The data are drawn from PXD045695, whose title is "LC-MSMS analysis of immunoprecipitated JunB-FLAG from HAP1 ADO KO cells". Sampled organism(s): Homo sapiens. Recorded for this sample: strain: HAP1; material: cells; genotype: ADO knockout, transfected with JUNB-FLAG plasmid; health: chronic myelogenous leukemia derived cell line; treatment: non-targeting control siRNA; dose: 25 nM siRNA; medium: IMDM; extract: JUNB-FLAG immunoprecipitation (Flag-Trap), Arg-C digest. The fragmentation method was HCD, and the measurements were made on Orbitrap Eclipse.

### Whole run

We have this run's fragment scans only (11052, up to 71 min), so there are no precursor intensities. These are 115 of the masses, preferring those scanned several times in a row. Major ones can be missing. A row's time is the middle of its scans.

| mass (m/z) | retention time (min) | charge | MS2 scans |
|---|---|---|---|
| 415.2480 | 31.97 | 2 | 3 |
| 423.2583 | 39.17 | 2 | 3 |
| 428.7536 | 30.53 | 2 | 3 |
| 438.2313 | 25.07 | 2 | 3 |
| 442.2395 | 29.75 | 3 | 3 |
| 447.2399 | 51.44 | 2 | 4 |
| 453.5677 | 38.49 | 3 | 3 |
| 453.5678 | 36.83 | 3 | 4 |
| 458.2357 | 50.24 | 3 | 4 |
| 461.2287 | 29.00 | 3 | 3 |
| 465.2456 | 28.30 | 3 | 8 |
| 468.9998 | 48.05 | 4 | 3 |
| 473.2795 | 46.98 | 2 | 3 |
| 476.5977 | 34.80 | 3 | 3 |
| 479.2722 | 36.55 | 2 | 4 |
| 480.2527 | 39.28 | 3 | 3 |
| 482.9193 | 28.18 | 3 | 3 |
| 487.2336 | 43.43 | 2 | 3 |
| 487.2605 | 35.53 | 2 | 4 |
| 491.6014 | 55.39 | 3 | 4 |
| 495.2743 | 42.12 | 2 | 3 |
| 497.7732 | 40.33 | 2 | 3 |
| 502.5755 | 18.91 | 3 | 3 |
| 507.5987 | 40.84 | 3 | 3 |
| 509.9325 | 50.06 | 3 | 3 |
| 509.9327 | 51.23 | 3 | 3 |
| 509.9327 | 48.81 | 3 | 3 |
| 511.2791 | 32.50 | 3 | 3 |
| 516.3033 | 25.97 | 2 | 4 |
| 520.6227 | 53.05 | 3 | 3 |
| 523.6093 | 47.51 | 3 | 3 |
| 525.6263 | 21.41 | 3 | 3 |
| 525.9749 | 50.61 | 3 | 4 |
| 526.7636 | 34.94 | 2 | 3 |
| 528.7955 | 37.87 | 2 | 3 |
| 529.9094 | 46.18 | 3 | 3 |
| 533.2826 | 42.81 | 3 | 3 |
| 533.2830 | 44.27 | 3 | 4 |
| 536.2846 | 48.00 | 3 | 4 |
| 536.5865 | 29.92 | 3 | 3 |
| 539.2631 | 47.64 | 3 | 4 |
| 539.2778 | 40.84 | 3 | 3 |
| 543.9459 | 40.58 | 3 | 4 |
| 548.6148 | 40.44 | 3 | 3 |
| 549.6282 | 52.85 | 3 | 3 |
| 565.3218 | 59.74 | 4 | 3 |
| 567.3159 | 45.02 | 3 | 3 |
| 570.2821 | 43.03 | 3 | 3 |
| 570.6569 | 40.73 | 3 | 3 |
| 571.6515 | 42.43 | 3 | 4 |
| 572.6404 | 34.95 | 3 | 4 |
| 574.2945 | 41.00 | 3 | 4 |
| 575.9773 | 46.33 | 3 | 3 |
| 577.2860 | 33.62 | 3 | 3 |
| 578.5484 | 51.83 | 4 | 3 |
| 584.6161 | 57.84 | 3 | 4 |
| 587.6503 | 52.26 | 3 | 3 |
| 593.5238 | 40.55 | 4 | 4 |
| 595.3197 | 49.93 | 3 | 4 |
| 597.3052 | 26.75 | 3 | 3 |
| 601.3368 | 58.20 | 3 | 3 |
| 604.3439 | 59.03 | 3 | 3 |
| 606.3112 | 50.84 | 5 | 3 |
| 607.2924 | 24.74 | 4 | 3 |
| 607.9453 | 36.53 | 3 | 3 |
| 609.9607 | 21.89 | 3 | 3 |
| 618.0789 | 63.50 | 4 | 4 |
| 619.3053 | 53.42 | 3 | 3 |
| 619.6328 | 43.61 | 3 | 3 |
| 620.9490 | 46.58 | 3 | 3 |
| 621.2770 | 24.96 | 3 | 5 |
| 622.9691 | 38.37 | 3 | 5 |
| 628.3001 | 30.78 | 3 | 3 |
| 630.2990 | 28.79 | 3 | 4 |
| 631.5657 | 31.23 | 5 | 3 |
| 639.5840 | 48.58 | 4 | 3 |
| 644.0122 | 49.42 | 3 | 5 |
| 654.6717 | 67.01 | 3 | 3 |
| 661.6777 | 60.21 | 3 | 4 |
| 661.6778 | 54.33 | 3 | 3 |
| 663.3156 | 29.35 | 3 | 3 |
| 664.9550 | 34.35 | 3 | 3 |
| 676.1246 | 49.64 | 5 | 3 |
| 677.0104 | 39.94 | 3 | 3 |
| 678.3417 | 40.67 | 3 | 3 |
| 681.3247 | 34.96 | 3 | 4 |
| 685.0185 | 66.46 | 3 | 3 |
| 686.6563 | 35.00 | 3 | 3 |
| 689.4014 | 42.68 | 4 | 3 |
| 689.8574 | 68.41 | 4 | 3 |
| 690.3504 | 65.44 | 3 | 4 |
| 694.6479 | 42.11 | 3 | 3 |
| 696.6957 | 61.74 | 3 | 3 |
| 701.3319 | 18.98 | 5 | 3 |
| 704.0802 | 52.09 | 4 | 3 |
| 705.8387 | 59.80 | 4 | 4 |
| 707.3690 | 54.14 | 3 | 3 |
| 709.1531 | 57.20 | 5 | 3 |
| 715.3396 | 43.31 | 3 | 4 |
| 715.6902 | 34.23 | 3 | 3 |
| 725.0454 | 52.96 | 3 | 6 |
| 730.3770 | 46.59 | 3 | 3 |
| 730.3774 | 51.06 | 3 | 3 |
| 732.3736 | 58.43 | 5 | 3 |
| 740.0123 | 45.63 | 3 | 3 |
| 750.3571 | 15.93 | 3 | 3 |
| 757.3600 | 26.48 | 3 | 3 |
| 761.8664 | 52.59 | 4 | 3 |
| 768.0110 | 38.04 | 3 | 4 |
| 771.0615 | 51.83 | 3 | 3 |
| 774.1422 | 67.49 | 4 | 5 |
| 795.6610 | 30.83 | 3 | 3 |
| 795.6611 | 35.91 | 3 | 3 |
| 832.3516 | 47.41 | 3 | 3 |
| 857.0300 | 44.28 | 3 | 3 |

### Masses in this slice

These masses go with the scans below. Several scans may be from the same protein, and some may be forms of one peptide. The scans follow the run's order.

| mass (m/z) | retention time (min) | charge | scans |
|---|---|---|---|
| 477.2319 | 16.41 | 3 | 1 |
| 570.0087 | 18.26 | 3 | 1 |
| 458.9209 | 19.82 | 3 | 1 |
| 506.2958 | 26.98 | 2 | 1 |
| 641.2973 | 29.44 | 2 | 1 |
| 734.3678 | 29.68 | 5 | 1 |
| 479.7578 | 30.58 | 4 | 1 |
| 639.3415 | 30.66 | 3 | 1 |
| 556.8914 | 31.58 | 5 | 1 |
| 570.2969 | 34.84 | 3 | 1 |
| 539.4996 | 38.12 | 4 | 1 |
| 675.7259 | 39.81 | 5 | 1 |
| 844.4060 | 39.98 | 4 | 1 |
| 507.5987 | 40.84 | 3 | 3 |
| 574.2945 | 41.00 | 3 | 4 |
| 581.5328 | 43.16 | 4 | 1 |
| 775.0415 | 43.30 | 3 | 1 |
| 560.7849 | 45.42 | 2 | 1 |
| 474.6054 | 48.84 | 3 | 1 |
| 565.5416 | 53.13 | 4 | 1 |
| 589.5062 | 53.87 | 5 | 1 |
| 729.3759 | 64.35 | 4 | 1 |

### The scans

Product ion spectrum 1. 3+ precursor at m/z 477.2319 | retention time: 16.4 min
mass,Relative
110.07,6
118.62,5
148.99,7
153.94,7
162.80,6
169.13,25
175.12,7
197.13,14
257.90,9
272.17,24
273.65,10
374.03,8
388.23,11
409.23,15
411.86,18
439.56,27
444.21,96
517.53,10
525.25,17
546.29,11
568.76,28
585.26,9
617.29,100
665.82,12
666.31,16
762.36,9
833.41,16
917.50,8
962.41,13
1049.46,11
Suggested sequence: VPPSSEASEHHPR
Posterior probability: 99%
From: DNA-directed RNA polymerase II subunit GRINL1A (POLR2M, P0CAP2)
Fragment annotation: imm. H 110.07 | a2 169.13 | y1 175.12 | b2 197.13 | y2 272.17 | y4++ 273.65 | y3 409.23 | y11+++ 411.86 | y12+++ 444.21 | y9++ 525.25 | y4 546.29 | y10++ 568.76 | y11++ 617.29 | y12++ 665.82 | y6 762.36 | y7 833.41 | y9 1049.46

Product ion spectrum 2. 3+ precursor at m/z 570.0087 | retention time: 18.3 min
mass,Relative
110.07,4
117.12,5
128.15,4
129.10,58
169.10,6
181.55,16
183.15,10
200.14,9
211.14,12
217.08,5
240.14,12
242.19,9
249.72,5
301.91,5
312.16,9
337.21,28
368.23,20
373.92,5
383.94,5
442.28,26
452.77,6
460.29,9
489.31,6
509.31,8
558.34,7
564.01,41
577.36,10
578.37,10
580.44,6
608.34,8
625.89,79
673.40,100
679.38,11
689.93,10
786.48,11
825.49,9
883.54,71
Suggested sequence: ESLKPAAKPLPSKSVR
Posterior probability: 99%
From: Microtubule-associated protein 1B (MAP1B, P46821)
Fragment annotation: internal PA 169.10 | internal PL-CO 183.15 | internal AK 200.14 | internal PL 211.14 | b2 217.08 | internal PAA 240.14 | internal LK 242.19 | b3-H2O 312.16 | y6++ 337.21 | internal KPAA 368.23 | y8++ 442.28 | b9-H2O++ 452.77 | y13+++ 460.29 | y4 489.31 | b10-H2O++ 509.31 | y5-H2O 558.34 | prec-H2O+++ 564.01 | y11++ 577.36 | internal PAAKPL 578.37 | b6-H2O 608.34 | y12++ 625.89 | y6 673.40 | b7-H2O 679.38 | y13++ 689.93 | y7 786.48 | b8 825.49 | y8 883.54

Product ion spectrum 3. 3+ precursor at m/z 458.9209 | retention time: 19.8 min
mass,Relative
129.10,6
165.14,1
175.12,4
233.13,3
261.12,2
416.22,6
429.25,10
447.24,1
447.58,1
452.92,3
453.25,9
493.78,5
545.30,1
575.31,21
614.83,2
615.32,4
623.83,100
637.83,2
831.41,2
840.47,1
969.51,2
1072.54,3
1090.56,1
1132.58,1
Suggested sequence: KPYEGRVEIQR
Posterior probability: 99%
From: Lysyl oxidase homolog 3 (LOXL3, P58215)
Fragment annotation: y1 175.12 | internal PY-CO 233.13 | internal PY 261.12 | y10+++ 416.22 | y7++ 429.25 | prec-H2O+++ 452.92 | prec-NH3+++ 453.25 | y8++ 493.78 | y4 545.30 | y9++ 575.31 | y10-H2O++ 614.83 | y10-NH3++ 615.32 | y10++ 623.83 | y7-NH3 840.47 | y8-NH3 969.51 | y9-NH3 1132.58

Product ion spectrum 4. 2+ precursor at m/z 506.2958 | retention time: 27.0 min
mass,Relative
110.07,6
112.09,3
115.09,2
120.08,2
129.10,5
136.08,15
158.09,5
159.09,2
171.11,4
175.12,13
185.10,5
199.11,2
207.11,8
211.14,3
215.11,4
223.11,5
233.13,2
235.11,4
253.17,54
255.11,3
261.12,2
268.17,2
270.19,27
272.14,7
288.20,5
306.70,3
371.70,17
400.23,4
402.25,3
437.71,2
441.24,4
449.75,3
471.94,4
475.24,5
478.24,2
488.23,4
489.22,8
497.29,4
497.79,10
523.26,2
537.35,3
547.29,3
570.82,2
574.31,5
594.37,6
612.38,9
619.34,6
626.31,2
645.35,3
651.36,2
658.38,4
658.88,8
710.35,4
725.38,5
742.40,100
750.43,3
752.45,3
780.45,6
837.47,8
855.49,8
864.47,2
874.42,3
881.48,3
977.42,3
Suggested sequence: IRPAVGWGR
Posterior probability: 99%
From: Lysyl oxidase homolog 3 (LOXL3, P58215)
Fragment annotation: imm. R-NH3 112.09 | y1-NH3 158.09 | imm. W 159.09 | internal AV 171.11 | y1 175.12 | y2-NH3 215.11 | b2-NH3 253.17 | internal PAV 268.17 | b2 270.19 | y7++ 371.70 | y8-NH3++ 441.24 | y8++ 449.75 | y4 475.24 | prec-H2O++ 497.29 | prec-NH3++ 497.79 | b5 537.35 | y5 574.31 | b6 594.37 | y6 645.35 | y7-NH3 725.38 | y7 742.40 | b7 780.45 | b8 837.47 | y8-NH3 881.48

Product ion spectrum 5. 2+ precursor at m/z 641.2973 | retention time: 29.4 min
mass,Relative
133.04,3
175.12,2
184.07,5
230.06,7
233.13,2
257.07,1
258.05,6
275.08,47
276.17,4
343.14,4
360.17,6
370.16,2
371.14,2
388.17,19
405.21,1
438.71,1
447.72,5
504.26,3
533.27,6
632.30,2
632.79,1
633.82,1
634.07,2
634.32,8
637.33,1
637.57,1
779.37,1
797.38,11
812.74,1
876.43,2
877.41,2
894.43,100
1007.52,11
Suggested sequence: C[Carbamidomethyl]NLPYTGAETR
Posterior probability: 99%
From: Lysyl oxidase homolog 3 (LOXL3, P58215)
Fragment annotation: a1 133.04 | y1 175.12 | b2-H2O 257.07 | b2-NH3 258.05 | b2 275.08 | y2 276.17 | a3 360.17 | b3-H2O 370.16 | b3-NH3 371.14 | b3 388.17 | y3 405.21 | y8-H2O++ 438.71 | y8++ 447.72 | y9++ 504.26 | y5 533.27 | y6 634.32 | y7-H2O 779.37 | y7 797.38 | y8-H2O 876.43 | y8-NH3 877.41 | y8 894.43 | y9 1007.52

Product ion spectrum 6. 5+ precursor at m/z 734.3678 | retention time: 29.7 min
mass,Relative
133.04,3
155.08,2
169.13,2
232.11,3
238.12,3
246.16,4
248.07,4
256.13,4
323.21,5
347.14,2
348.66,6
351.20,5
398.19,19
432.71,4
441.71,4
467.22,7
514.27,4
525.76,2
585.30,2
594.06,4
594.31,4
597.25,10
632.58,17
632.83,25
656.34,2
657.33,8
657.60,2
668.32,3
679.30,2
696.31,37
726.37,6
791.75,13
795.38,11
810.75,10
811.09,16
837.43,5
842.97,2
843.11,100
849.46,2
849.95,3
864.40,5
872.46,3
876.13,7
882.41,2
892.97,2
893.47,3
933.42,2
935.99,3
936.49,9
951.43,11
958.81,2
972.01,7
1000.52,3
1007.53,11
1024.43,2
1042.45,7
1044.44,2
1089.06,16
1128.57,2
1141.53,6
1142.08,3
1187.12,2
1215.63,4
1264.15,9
Suggested sequence: C[Carbamidomethyl]PGGGPAVVSC[Carbamidomethyl]VPGPVYAASSGQKKQQQSKPQGEAR
Posterior probability: 95%
From: Lysyl oxidase homolog 3 (LOXL3, P58215)
Fragment annotation: a1 133.04 | internal PG 155.08 | y2 246.16 | internal SC[Carbamidomethyl] 248.07 | internal VSC[Carbamidomethyl] 347.14 | internal VPGP 351.20 | internal PGPVY 514.27 | internal PGPVYA 585.30 | b7 597.25 | y6 657.33 | a8 668.32 | b8 696.31 | y20+++ 726.37 | y22+++ 791.75 | b9 795.38 | y23+++ 810.75 | y23+++ iso1 811.09 | y24+++ 843.11 | y15++ 849.46 | y15++ iso1 849.95 | b10-H2O 864.40 | y8 872.46 | y25+++ 876.13 | b10 882.41 | y16++ 892.97 | y16++ iso1 893.47 | y17++ 936.49 | y18++ 972.01 | y9 1000.52 | y19++ 1007.53 | b11-H2O 1024.43 | b11 1042.45 | y20++ 1089.06 | y10 1128.57 | y22++ 1187.12 | y23++ 1215.63 | y24++ 1264.15

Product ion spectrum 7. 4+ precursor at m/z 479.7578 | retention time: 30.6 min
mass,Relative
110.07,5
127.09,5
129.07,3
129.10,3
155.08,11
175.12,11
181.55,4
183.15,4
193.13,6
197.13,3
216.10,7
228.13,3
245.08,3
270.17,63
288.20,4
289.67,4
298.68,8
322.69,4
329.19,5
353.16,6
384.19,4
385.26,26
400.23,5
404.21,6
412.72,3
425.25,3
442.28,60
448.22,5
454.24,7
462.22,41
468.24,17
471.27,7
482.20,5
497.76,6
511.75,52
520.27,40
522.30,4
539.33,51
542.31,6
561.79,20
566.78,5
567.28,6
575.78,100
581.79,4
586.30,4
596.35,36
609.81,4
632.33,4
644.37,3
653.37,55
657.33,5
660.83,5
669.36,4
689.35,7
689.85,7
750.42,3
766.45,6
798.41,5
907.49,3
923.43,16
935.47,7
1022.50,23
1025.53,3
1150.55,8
Suggested sequence: SQHEGRVEVQIGGPGPLR
Posterior probability: 99%
From: Lysyl oxidase homolog 3 (LOXL3, P58215)
Fragment annotation: imm. H 110.07 | internal GP-CO 127.09 | internal GP 155.08 | y1 175.12 | y3++ 193.13 | b2 216.10 | internal VQ 228.13 | y5++ 270.17 | y2 288.20 | y6++ 298.68 | b3 353.16 | b10+++ 384.19 | y3 385.26 | y4-NH3 425.25 | y4 442.28 | b8++ 462.22 | b4 482.20 | b9++ 511.75 | y5-NH3 522.30 | y5 539.33 | b10-H2O++ 566.78 | b10-NH3++ 567.28 | b10++ 575.78 | y6 596.35 | b11++ 632.33 | y7 653.37 | b12++ 660.83 | b13++ 689.35 | b13++ iso1 689.85 | y8 766.45 | b8 923.43 | b9 1022.50 | b10 1150.55

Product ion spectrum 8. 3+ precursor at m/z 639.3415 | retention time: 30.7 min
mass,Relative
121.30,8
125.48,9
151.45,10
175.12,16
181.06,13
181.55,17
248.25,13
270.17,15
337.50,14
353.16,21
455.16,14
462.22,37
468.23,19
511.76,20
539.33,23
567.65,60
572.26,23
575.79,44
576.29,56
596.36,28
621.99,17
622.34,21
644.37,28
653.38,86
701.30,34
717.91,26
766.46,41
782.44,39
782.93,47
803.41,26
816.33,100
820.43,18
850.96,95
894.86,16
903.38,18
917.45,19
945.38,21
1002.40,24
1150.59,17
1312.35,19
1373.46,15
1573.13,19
The same neutral mass as scan 7, at another charge and at about the same time. Shared peaks include that scan's b9++, b10++, y1, y5, y5++, y6, y7 and y8.
Suggested sequence: SQHEGRVEVQIGGPGPLR
Posterior probability: 99%
From: Lysyl oxidase homolog 3 (LOXL3, P58215)
Fragment annotation: y1 175.12 | y5++ 270.17 | b3 353.16 | b8++ 462.22 | b9++ 511.76 | y5 539.33 | y16+++ 567.65 | b10++ 575.79 | b10++ iso1 576.29 | y6 596.36 | y7 653.38 | y14++ 717.91 | y8 766.46 | y15++ 782.44 | y16++ 850.96

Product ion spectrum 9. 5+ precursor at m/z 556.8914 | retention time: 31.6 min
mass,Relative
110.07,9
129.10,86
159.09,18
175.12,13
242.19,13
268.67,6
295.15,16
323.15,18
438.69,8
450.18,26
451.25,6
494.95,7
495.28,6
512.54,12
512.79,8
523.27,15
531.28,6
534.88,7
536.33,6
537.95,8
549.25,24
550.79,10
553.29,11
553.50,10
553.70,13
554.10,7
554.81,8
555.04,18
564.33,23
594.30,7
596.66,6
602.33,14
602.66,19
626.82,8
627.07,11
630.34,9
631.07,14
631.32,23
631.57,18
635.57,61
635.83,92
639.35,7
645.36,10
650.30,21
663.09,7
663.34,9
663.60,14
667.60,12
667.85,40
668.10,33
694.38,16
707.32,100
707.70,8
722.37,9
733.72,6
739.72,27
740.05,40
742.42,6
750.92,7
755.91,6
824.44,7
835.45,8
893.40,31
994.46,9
Suggested sequence: LKGGAHPGEGRVEVLKASTWGTVC[Carbamidomethyl]DR
Posterior probability: 90%
From: Lysyl oxidase homolog 3 (LOXL3, P58215)
Fragment annotation: imm. H 110.07 | imm. W 159.09 | y1 175.12 | b2 242.19 | internal GGAH 323.15 | y7-NH3++ 438.69 | y3 450.18 | y4 549.25 | prec-H2O^5 553.29 | prec-NH3^5 553.50 | prec-NH3^5 iso1 553.70 | b6 564.33 | y5 650.30 | b14++ 694.38 | y6 707.32 | y20+++ 739.72 | y20+++ iso1 740.05 | y7 893.40 | y8 994.46

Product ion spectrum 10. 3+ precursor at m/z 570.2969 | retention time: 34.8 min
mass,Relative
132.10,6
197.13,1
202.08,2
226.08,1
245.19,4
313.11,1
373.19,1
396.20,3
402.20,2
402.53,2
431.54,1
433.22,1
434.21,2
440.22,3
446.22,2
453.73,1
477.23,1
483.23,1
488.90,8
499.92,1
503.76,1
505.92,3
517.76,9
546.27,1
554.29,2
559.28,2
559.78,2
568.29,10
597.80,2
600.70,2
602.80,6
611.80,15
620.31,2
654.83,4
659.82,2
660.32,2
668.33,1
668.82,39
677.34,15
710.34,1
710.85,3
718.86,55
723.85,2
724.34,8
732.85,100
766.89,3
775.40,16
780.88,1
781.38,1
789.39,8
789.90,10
Suggested sequence: RFERYPGQTSNQII
Posterior probability: 99%
From: Lysyl oxidase homolog 3 (LOXL3, P58215)
Fragment annotation: y1 132.10 | internal SN 202.08 | y2 245.19 | b3 433.22 | b7++ 453.73 | b8++ 517.76 | b9-H2O++ 559.28 | b9-NH3++ 559.78 | b9++ 568.29 | b10-H2O++ 602.80 | b10++ 611.80 | b11-H2O++ 659.82 | b11-NH3++ 660.32 | b11++ 668.82 | b12-H2O++ 723.85 | b12-NH3++ 724.34 | b12++ 732.85 | b13-NH3++ 780.88 | b13-NH3++ iso1 781.38 | b13++ 789.39 | b13++ iso1 789.90

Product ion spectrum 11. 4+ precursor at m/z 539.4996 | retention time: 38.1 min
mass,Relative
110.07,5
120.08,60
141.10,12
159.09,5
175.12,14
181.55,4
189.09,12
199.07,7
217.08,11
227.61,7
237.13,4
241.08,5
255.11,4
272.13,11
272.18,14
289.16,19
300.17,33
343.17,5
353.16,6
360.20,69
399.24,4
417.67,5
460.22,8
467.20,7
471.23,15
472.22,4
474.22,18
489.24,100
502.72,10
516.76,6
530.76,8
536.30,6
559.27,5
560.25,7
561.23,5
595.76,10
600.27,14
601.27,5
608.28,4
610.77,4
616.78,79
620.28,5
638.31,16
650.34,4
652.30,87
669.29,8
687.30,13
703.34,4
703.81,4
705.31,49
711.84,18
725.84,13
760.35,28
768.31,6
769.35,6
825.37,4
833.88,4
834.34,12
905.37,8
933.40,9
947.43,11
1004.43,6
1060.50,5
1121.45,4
Suggested sequence: IWVHNC[Carbamidomethyl]HIGDAFSEEANR
Posterior probability: 99%
From: Lysyl oxidase homolog 3 (LOXL3, P58215)
Fragment annotation: imm. H 110.07 | imm. F 120.08 | imm. W 159.09 | y1 175.12 | internal SE-CO 189.09 | internal SE-H2O 199.07 | internal SE 217.08 | internal VH 237.13 | y2-NH3 272.13 | a2 272.18 | y2 289.16 | b2 300.17 | y3-NH3 343.17 | y6++ 353.16 | y3 360.20 | b3 399.24 | y4-H2O 471.23 | b7++ 474.22 | y4 489.24 | b8++ 530.76 | b4 536.30 | b9++ 559.27 | y5-H2O 600.27 | b10-NH3++ 608.28 | b10++ 616.78 | b5 650.34 | b11++ 652.30 | y6-H2O 687.30 | y6 705.31 | b12++ 725.84 | b13-H2O++ 760.35 | b13++ 769.35 | b14-NH3++ 825.37 | b14++ 833.88 | b7 947.43

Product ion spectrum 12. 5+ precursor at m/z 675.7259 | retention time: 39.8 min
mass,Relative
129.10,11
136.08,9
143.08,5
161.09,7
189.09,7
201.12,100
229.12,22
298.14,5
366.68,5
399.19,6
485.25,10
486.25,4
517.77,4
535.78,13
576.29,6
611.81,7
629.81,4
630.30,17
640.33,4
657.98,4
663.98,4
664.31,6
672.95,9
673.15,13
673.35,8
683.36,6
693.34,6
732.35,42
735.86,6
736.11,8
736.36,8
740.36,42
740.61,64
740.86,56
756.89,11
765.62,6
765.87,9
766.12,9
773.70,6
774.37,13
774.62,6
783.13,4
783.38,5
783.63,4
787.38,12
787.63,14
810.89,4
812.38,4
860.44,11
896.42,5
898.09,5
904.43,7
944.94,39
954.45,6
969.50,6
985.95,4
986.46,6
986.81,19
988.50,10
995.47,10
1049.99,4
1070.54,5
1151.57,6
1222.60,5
Suggested sequence: DLSTPGLEKDSGGKTPGDFSYAYQKPEETTR
Posterior probability: 90%
From: Microtubule-associated protein 1B (MAP1B, P46821)
Fragment annotation: imm. Y 136.08 | internal ST-CO 161.09 | internal ST 189.09 | a2 201.12 | b2 229.12 | b3-H2O 298.14 | y6++ 366.68 | b4-H2O 399.19 | y8-NH3++ 486.25 | y9++ 576.29 | y10++ 611.81 | y16+++ 630.30 | internal PGLEKD 640.33 | b20+++ 663.98 | b20+++ iso1 664.31 | b14++ 693.34 | y6 732.35 | y21+++ 773.70 | y7 860.44 | y15++ 896.42 | y16++ 944.94 | y26+++ 954.45 | b20-H2O++ 986.46 | y27+++ 986.81 | y8 988.50 | b20++ 995.47 | y9 1151.57 | y10 1222.60

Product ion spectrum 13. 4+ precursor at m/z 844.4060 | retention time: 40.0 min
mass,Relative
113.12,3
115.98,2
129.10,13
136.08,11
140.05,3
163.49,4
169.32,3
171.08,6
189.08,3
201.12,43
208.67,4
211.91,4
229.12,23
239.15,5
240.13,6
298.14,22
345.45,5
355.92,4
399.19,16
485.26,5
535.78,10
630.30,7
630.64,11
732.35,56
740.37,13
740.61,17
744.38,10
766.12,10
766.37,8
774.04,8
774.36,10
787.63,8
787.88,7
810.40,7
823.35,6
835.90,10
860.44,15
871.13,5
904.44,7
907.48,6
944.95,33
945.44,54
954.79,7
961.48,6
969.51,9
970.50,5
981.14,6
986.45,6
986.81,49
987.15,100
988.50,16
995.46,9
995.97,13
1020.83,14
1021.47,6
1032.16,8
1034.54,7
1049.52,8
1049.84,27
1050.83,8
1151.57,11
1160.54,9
Same neutral mass as scan 12, at another charge and at about the same time. Recurring here: scan 12's b20++, y6, y7, y8, y9, y16++, y16+++ and y27+++.
Suggested sequence: DLSTPGLEKDSGGKTPGDFSYAYQKPEETTR
Posterior probability: 90%
From: Microtubule-associated protein 1B (MAP1B, P46821)
Fragment annotation: imm. Y 136.08 | a2 201.12 | b2 229.12 | b3-H2O 298.14 | b4-H2O 399.19 | y16+++ 630.30 | y16+++ iso1 630.64 | y6 732.35 | y13++ 810.40 | y7 860.44 | y16++ 944.95 | y16++ iso1 945.44 | y8-H2O 970.50 | b20-H2O++ 986.45 | y27+++ 986.81 | y27+++ iso1 987.15 | y8 988.50 | b20++ 995.46 | b20++ iso1 995.97 | y9 1151.57

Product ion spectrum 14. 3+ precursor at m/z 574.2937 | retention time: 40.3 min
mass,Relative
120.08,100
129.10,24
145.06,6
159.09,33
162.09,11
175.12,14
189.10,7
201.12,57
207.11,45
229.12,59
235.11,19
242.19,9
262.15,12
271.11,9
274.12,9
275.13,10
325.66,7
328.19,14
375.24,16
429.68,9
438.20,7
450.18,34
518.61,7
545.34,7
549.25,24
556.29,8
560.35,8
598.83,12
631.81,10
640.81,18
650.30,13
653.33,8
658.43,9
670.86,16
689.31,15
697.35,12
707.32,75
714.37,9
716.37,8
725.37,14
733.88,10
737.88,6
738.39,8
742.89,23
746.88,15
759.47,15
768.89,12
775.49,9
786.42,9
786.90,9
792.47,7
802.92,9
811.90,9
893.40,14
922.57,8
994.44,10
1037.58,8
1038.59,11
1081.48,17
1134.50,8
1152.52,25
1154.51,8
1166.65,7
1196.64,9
Relative to scan 9, this peptide measures about 1059.56 Da lighter. The peaks in common include scan 9's y1, y3, y4, y5, y6, y7 and y8.
Suggested sequence: VEVLKASTWGTVC[Carbamidomethyl]DR
Posterior probability: 99%
From: Lysyl oxidase homolog 3 (LOXL3, P58215)
Fragment annotation: imm. W 159.09 | y1 175.12 | a2 201.12 | b2 229.12 | internal LK 242.19 | y4++ 275.13 | b3 328.19 | y7-H2O++ 438.20 | y3 450.18 | y4 549.25 | y11-H2O++ 631.81 | y11++ 640.81 | y5 650.30 | y6-H2O 689.31 | y12++ 697.35 | y6 707.32 | b13++ 716.37 | y13-H2O++ 737.88 | y13++ 746.88 | y7 893.40 | y8 994.44 | y9 1081.48 | y10-H2O 1134.50 | y10 1152.52

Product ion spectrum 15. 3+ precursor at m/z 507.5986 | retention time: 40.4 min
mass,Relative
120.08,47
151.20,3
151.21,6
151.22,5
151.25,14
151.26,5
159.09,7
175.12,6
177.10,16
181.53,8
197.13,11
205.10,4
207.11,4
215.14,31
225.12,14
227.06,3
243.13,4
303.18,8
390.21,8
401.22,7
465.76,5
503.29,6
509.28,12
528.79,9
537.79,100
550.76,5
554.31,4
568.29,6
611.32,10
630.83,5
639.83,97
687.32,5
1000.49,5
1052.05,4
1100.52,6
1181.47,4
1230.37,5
Suggested sequence: ELGFGSAREALSGAR
Posterior probability: 99%
From: Lysyl oxidase homolog 3 (LOXL3, P58215)
Fragment annotation: imm. F 120.08 | y1 175.12 | internal GF-CO 177.10 | internal GF 205.10 | a2 215.14 | b2-H2O 225.12 | b2 243.13 | y3 303.18 | y4 390.21 | y9++ 465.76 | y5 503.29 | y10++ 509.28 | y11-H2O++ 528.79 | y11++ 537.79 | y12++ 611.32 | y13-H2O++ 630.83 | y13++ 639.83 | b10-H2O 1000.49

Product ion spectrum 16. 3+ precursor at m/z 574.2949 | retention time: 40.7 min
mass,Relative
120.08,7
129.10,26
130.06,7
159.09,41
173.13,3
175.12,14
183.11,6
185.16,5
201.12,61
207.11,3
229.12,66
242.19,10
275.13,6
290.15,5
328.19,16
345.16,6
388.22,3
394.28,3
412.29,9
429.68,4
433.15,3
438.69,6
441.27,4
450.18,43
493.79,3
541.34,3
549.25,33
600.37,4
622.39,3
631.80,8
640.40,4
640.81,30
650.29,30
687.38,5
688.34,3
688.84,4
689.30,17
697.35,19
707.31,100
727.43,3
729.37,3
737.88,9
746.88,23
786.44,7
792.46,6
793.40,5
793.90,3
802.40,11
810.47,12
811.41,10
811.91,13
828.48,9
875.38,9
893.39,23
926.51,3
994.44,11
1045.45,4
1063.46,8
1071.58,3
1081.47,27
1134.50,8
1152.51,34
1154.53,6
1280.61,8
The same precursor as scan 14 and at about the same time. Shared peaks include that scan's y6, y7, y8, y9, y10, y11++, y12++ and y13++.
Suggested sequence: VEVLKASTWGTVC[Carbamidomethyl]DR
Posterior probability: 99%
From: Lysyl oxidase homolog 3 (LOXL3, P58215)
Fragment annotation: imm. W 159.09 | y1 175.12 | a2 201.12 | b2 229.12 | internal LK 242.19 | y4++ 275.13 | y2 290.15 | b3 328.19 | y6-H2O++ 345.16 | internal KAST 388.22 | internal VLKA 412.29 | y3-NH3 433.15 | y7-NH3++ 438.69 | b4 441.27 | y3 450.18 | y4 549.25 | b6-H2O 622.39 | y11-H2O++ 631.80 | b6 640.40 | y11++ 640.81 | y5 650.29 | y12-H2O++ 688.34 | y12-NH3++ 688.84 | y6-H2O 689.30 | y12++ 697.35 | y6 707.31 | b7 727.43 | y13-H2O++ 737.88 | y13++ 746.88 | y14-H2O++ 802.40 | b8-H2O 810.47 | b8 828.48 | y7-H2O 875.38 | y7 893.39 | y8 994.44 | y9-H2O 1063.46 | b10 1071.58 | y9 1081.47 | y10-H2O 1134.50 | y10 1152.51 | y11 1280.61

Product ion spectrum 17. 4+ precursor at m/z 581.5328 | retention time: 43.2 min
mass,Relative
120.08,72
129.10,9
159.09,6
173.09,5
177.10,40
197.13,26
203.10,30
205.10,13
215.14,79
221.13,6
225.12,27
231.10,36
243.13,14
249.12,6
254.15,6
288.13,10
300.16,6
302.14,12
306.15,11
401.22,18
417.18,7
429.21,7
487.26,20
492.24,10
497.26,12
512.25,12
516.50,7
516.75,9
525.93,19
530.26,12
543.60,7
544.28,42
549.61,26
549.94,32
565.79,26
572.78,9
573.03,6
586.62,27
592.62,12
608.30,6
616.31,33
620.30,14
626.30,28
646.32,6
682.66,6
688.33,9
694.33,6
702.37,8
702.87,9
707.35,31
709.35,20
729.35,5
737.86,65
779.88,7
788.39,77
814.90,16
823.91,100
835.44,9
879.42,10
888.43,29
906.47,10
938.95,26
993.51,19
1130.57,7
Suggested sequence: ELGFTEATGWTHSAKYGPGTGR
Posterior probability: 99%
From: Lysyl oxidase homolog 3 (LOXL3, P58215)
Fragment annotation: imm. F 120.08 | imm. W 159.09 | internal AT 173.09 | internal GF-CO 177.10 | internal TE-CO 203.10 | internal GF 205.10 | a2 215.14 | internal FT-CO 221.13 | b2-H2O 225.12 | internal TE 231.10 | b2 243.13 | internal FT 249.12 | internal WT 288.13 | b3 300.16 | internal TEA 302.14 | internal GFT 306.15 | b4-H2O 429.21 | y5 487.26 | y14+++ 492.24 | y10++ 497.26 | y15+++ 525.93 | b5-H2O 530.26 | y6 544.28 | y16+++ 549.61 | y16+++ iso1 549.94 | y11++ 565.79 | y17+++ 592.62 | y12++ 616.31 | y18+++ 626.30 | y20+++ 694.33 | y7 707.35 | y13++ 709.35 | y14-NH3++ 729.35 | y14++ 737.86 | y15-NH3++ 779.88 | y15++ 788.39 | y16-H2O++ 814.90 | y16++ 823.91 | y8 835.44 | y17-H2O++ 879.42 | y17++ 888.43 | y9 906.47 | y18++ 938.95 | y10 993.51 | y11 1130.57

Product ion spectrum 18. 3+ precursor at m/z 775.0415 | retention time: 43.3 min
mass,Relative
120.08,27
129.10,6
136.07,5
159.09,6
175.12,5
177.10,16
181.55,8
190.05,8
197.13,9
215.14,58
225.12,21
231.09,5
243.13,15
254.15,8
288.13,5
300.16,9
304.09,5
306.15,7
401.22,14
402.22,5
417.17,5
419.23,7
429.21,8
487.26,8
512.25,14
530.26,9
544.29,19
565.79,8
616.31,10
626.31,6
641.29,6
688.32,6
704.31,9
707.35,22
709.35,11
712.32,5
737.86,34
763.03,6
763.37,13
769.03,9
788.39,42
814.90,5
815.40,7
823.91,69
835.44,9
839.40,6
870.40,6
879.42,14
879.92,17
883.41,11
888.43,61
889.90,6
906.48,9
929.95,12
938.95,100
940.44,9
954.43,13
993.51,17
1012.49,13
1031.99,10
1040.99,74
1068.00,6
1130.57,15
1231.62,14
The same neutral mass as scan 17, in a different charge state and at about the same time. Recurring here: that scan's y11++, y12++, y13++, y14++, y15++, y16++, y17++ and y18++.
Suggested sequence: ELGFTEATGWTHSAKYGPGTGR
Posterior probability: 99%
From: Lysyl oxidase homolog 3 (LOXL3, P58215)
Fragment annotation: imm. F 120.08 | imm. Y 136.07 | imm. W 159.09 | y1 175.12 | a2 215.14 | b2-H2O 225.12 | b2 243.13 | internal WT 288.13 | b3 300.16 | internal GFT 306.15 | internal LGFT 419.23 | b4-H2O 429.21 | y5 487.26 | b5-H2O 530.26 | y6 544.29 | y11++ 565.79 | y12++ 616.31 | y7 707.35 | y13++ 709.35 | y14++ 737.86 | prec-H2O+++ 769.03 | y15++ 788.39 | y16-H2O++ 814.90 | y16-NH3++ 815.40 | y16++ 823.91 | y8 835.44 | y17-H2O++ 879.42 | y17-NH3++ 879.92 | y17++ 888.43 | y9 906.48 | y18-H2O++ 929.95 | y18++ 938.95 | y10 993.51 | y19++ 1012.49 | y20-H2O++ 1031.99 | y20++ 1040.99 | y11 1130.57 | y12 1231.62

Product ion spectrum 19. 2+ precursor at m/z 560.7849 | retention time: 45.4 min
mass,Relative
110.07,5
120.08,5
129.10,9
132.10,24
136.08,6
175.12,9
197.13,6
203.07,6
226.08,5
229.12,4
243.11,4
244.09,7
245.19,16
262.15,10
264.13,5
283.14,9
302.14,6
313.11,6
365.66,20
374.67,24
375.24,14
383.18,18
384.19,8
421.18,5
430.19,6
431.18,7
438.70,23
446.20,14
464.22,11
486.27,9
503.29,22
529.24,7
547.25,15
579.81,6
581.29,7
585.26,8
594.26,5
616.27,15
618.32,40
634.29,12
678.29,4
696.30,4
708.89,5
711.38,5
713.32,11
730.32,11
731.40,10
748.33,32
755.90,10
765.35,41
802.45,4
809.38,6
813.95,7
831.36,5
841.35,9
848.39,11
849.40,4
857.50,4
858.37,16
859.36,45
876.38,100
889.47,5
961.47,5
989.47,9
Suggested sequence: YPGQTSNQII
Posterior probability: 80%
Other candidates: PYGQTSNQII, 15%
From: Lysyl oxidase homolog 3 (LOXL3, P58215), if the peptide is right
Fragment annotation (first sequence): y1 132.10 | imm. Y 136.08 | internal NQ 243.11 | y2 245.19 | internal PGQ 283.14 | internal PGQT 384.19 | b4 446.20 | b5-H2O 529.24 | b5 547.25 | internal PGQTSN 585.26 | b6-H2O 616.27 | b6 634.29 | b7-H2O 730.32 | b7 748.33 | a8 848.39 | b8-H2O 858.37 | b8-NH3 859.36 | b8 876.38 | a9 961.47 | b9 989.47
Probably mixed in: SDVEKGGKIIMPPSALDQLSR, charge 4, m/z 561.05; its peaks: y1 175.12 | b2 203.07 | y2 262.15 | b3 302.14 | y3 375.24 | y4 503.29 | y5 618.32 | y6 731.40 | y7 802.45 | y8 889.47

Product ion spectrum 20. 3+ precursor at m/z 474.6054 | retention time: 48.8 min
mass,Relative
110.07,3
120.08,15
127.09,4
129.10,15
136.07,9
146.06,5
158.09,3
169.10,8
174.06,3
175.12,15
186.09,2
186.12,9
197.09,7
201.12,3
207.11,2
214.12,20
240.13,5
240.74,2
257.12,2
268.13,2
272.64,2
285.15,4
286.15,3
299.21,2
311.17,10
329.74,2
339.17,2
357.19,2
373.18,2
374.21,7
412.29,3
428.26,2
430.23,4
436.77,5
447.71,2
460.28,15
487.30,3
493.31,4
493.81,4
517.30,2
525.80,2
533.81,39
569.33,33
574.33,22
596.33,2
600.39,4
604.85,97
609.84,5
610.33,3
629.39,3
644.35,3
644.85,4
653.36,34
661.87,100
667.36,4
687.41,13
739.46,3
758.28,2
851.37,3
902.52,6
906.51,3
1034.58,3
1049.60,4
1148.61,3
Suggested sequence: VNAAFYRLLAQR
Posterior probability: 99%
From: Lysyl oxidase homolog 3 (LOXL3, P58215)
Fragment annotation: imm. F 120.08 | imm. Y 136.07 | y1-NH3 158.09 | y1 175.12 | internal NA 186.09 | a2 186.12 | b2-NH3 197.09 | b2 214.12 | internal NAA 257.12 | b3-NH3 268.13 | b3 285.15 | y2-NH3 286.15 | b4-NH3 339.17 | y3-NH3 357.19 | y3 374.21 | y7++ 460.28 | y4 487.30 | y8++ 533.81 | y9++ 569.33 | y10-NH3++ 596.33 | y5 600.39 | y10++ 604.85 | y11-NH3++ 653.36 | y11++ 661.87 | y6-NH3 739.46 | y7-NH3 902.52 | y8-NH3 1049.60

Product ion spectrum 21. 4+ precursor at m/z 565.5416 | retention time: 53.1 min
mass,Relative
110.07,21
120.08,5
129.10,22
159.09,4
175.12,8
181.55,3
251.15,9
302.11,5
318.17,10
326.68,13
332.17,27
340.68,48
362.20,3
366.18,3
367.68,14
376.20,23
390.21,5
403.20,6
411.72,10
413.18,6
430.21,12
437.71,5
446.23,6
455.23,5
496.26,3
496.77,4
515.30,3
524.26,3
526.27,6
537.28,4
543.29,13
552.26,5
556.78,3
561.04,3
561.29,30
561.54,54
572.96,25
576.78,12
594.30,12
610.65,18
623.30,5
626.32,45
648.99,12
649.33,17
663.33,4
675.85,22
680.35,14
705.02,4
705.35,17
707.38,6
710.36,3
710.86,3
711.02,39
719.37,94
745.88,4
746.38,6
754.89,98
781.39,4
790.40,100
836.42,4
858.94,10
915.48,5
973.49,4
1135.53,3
Suggested sequence: KWDLHAASVVC[Carbamidomethyl]RELGFGSAR
Posterior probability: 99%
From: Lysyl oxidase homolog 3 (LOXL3, P58215)
Fragment annotation: imm. H 110.07 | imm. F 120.08 | imm. W 159.09 | y1 175.12 | internal LH 251.15 | internal WD 302.11 | b5-NH3++ 332.17 | b5++ 340.68 | internal DLH 366.18 | b6-NH3++ 367.68 | b6++ 376.20 | y4 390.21 | b7-NH3++ 403.20 | b7++ 411.72 | b3-NH3 413.18 | b3 430.21 | b8-H2O++ 446.23 | b8++ 455.23 | y9++ 496.77 | b4-NH3 526.27 | y5 537.28 | b4 543.29 | prec-H2O++++ 561.04 | prec-NH3++++ 561.29 | prec-NH3++++ iso1 561.54 | y16+++ 572.96 | y10++ 576.78 | y6 594.30 | y17+++ 610.65 | y11++ 626.32 | y18+++ 648.99 | y18+++ iso1 649.33 | y12++ 675.85 | b5 680.35 | y7 707.38 | y13-H2O++ 710.36 | y13-H2O++ iso1 710.86 | y19+++ 711.02 | y13++ 719.37 | y14-H2O++ 745.88 | y14-H2O++ iso1 746.38 | y14++ 754.89 | y15-H2O++ 781.39 | y15++ 790.40 | y8 836.42 | y16++ 858.94 | y17++ 915.48 | y10-NH3 1135.53

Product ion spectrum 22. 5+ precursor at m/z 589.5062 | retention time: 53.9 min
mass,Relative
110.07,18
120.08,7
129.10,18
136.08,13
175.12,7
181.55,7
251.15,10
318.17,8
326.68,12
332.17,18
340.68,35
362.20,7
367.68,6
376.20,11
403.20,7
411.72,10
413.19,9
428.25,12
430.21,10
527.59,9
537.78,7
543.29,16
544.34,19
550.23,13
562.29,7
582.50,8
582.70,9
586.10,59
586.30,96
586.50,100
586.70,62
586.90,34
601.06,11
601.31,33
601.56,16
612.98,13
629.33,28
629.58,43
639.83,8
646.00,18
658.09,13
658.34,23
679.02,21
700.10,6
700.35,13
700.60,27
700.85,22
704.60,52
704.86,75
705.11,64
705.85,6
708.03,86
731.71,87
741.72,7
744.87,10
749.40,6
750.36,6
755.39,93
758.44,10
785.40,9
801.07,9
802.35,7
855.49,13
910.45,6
Relative to scan 21, this peptide measures about 684.36 Da heavier. The peaks in common include that scan's b3, b4, b5++, b6++, b7++ and y1. Shifted by that mass, divided by the ion's charge: scan 21's y16+++ to 801.07 (y23+++ here).
Suggested sequence: KWDLHAASVVC[Carbamidomethyl]RELGFGSAREALSGAR
Posterior probability: 90%
From: Lysyl oxidase homolog 3 (LOXL3, P58215)
Fragment annotation: imm. H 110.07 | imm. F 120.08 | y1 175.12 | b5-NH3++ 332.17 | b5++ 340.68 | b6-NH3++ 367.68 | b6++ 376.20 | b7-NH3++ 403.20 | b7++ 411.72 | b3-NH3 413.19 | b3 430.21 | y11++ 537.78 | b4 543.29 | prec-NH3^5 586.10 | prec-NH3^5 iso1 586.30 | prec-NH3^5 iso2 586.50 | prec-NH3^5 iso3 586.70 | y17+++ 612.98 | y13++ 639.83 | y18+++ 646.00 | y19+++ 679.02 | y20+++ 708.03 | y21+++ 731.71 | y22+++ 755.39 | y23+++ 801.07 | y17-NH3++ 910.45

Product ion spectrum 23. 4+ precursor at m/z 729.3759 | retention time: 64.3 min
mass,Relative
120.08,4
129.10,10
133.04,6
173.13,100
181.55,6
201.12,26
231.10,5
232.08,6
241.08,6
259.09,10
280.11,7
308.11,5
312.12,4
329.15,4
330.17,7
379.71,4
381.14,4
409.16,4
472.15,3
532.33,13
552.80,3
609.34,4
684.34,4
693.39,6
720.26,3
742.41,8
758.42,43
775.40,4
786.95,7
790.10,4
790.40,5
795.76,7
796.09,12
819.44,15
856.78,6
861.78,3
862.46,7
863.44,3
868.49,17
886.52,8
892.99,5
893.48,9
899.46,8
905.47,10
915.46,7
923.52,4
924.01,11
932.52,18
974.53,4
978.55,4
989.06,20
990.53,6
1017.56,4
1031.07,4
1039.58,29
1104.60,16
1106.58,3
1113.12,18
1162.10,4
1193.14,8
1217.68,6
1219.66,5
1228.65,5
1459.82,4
Suggested sequence: SIEEAC[Carbamidomethyl]FTLQYLNKLSMKPEPLFR
Posterior probability: 99%
From: Microtubule-associated protein 1B (MAP1B, P46821)
Fragment annotation: imm. F 120.08 | imm. C(cam) 133.04 | a2 173.13 | b2 201.12 | internal EE-CO 231.10 | internal AC[Carbamidomethyl] 232.08 | internal EE-H2O 241.08 | internal EE 259.09 | internal C[Carbamidomethyl]F-CO 280.11 | internal C[Carbamidomethyl]F 308.11 | b3 330.17 | y6++ 379.71 | internal C[Carbamidomethyl]FT 409.16 | y4 532.33 | y9++ 552.80 | y10++ 609.34 | y17+++ 693.39 | y18+++ 742.41 | y6 758.42 | y13++ 786.95 | y19+++ 795.76 | y19+++ iso1 796.09 | y20+++ 819.44 | y21+++ 862.46 | y14++ 868.49 | y7 886.52 | y22+++ 905.47 | y15-H2O++ 923.52 | y15-NH3++ 924.01 | y15++ 932.52 | y16++ 989.06 | y8 1017.56 | y17-NH3++ 1031.07 | y17++ 1039.58 | y9 1104.60 | y18++ 1113.12 | y19++ 1193.14 | y10 1217.68 | y20++ 1228.65 | y12 1459.82

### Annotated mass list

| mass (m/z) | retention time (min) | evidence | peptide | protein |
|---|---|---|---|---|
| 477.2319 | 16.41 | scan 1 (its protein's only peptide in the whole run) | VPPSSEASEHHPR | POLR2M (rests on one peptide) |
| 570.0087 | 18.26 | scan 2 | ESLKPAAKPLPSKSVR | MAP1B |
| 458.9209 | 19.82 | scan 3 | KPYEGRVEIQR | LOXL3 |
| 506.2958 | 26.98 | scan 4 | IRPAVGWGR | LOXL3 |
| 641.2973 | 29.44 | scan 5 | C[Carbamidomethyl]NLPYTGAETR | LOXL3 |
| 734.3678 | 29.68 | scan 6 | C[Carbamidomethyl]PGGGPAVVSC[Carbamidomethyl]VPGPVYAASSGQKKQQQSKPQGEAR | LOXL3 |
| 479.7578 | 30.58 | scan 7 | SQHEGRVEVQIGGPGPLR | LOXL3 |
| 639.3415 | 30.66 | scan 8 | SQHEGRVEVQIGGPGPLR | LOXL3 |
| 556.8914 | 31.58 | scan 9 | LKGGAHPGEGRVEVLKASTWGTVC[Carbamidomethyl]DR | LOXL3 |
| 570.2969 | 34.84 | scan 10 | RFERYPGQTSNQII | LOXL3 |
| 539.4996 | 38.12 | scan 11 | IWVHNC[Carbamidomethyl]HIGDAFSEEANR | LOXL3 |
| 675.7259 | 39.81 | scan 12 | DLSTPGLEKDSGGKTPGDFSYAYQKPEETTR | MAP1B |
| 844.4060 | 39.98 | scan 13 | DLSTPGLEKDSGGKTPGDFSYAYQKPEETTR | MAP1B |
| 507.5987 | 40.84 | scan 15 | ELGFGSAREALSGAR | LOXL3 |
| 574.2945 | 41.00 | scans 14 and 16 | VEVLKASTWGTVC[Carbamidomethyl]DR | LOXL3 |
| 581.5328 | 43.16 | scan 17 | ELGFTEATGWTHSAKYGPGTGR | LOXL3 |
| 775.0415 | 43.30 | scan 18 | ELGFTEATGWTHSAKYGPGTGR | LOXL3 |
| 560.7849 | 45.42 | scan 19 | YPGQTSNQII (uncertain) | LOXL3, if the peptide is right |
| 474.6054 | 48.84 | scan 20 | VNAAFYRLLAQR | LOXL3 |
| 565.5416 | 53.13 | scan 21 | KWDLHAASVVC[Carbamidomethyl]RELGFGSAR | LOXL3 |
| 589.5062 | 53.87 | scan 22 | KWDLHAASVVC[Carbamidomethyl]RELGFGSAREALSGAR | LOXL3 |
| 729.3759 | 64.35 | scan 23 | SIEEAC[Carbamidomethyl]FTLQYLNKLSMKPEPLFR | MAP1B |

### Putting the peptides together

- Scans 2, 12, 13 and 23: 3 peptides of Microtubule-associated protein 1B (MAP1B, P46821). These scans cover residues 377-400, 543-558 and 1850-1880 of its 2468 residues.
- Scans 3, 4, 5, 6, 7, 8, 9, 10, 11, 14, 15, 16, 17, 18, 20, 21 and 22: 14 peptides of Lysyl oxidase homolog 3 (LOXL3, P58215). These scans cover residues 52-62, 85-106, 171-179, 225-236, 271-306, 309-361, 406-416, 424-441 and 722-753 of its 753 residues. Scan 19 may belong here too.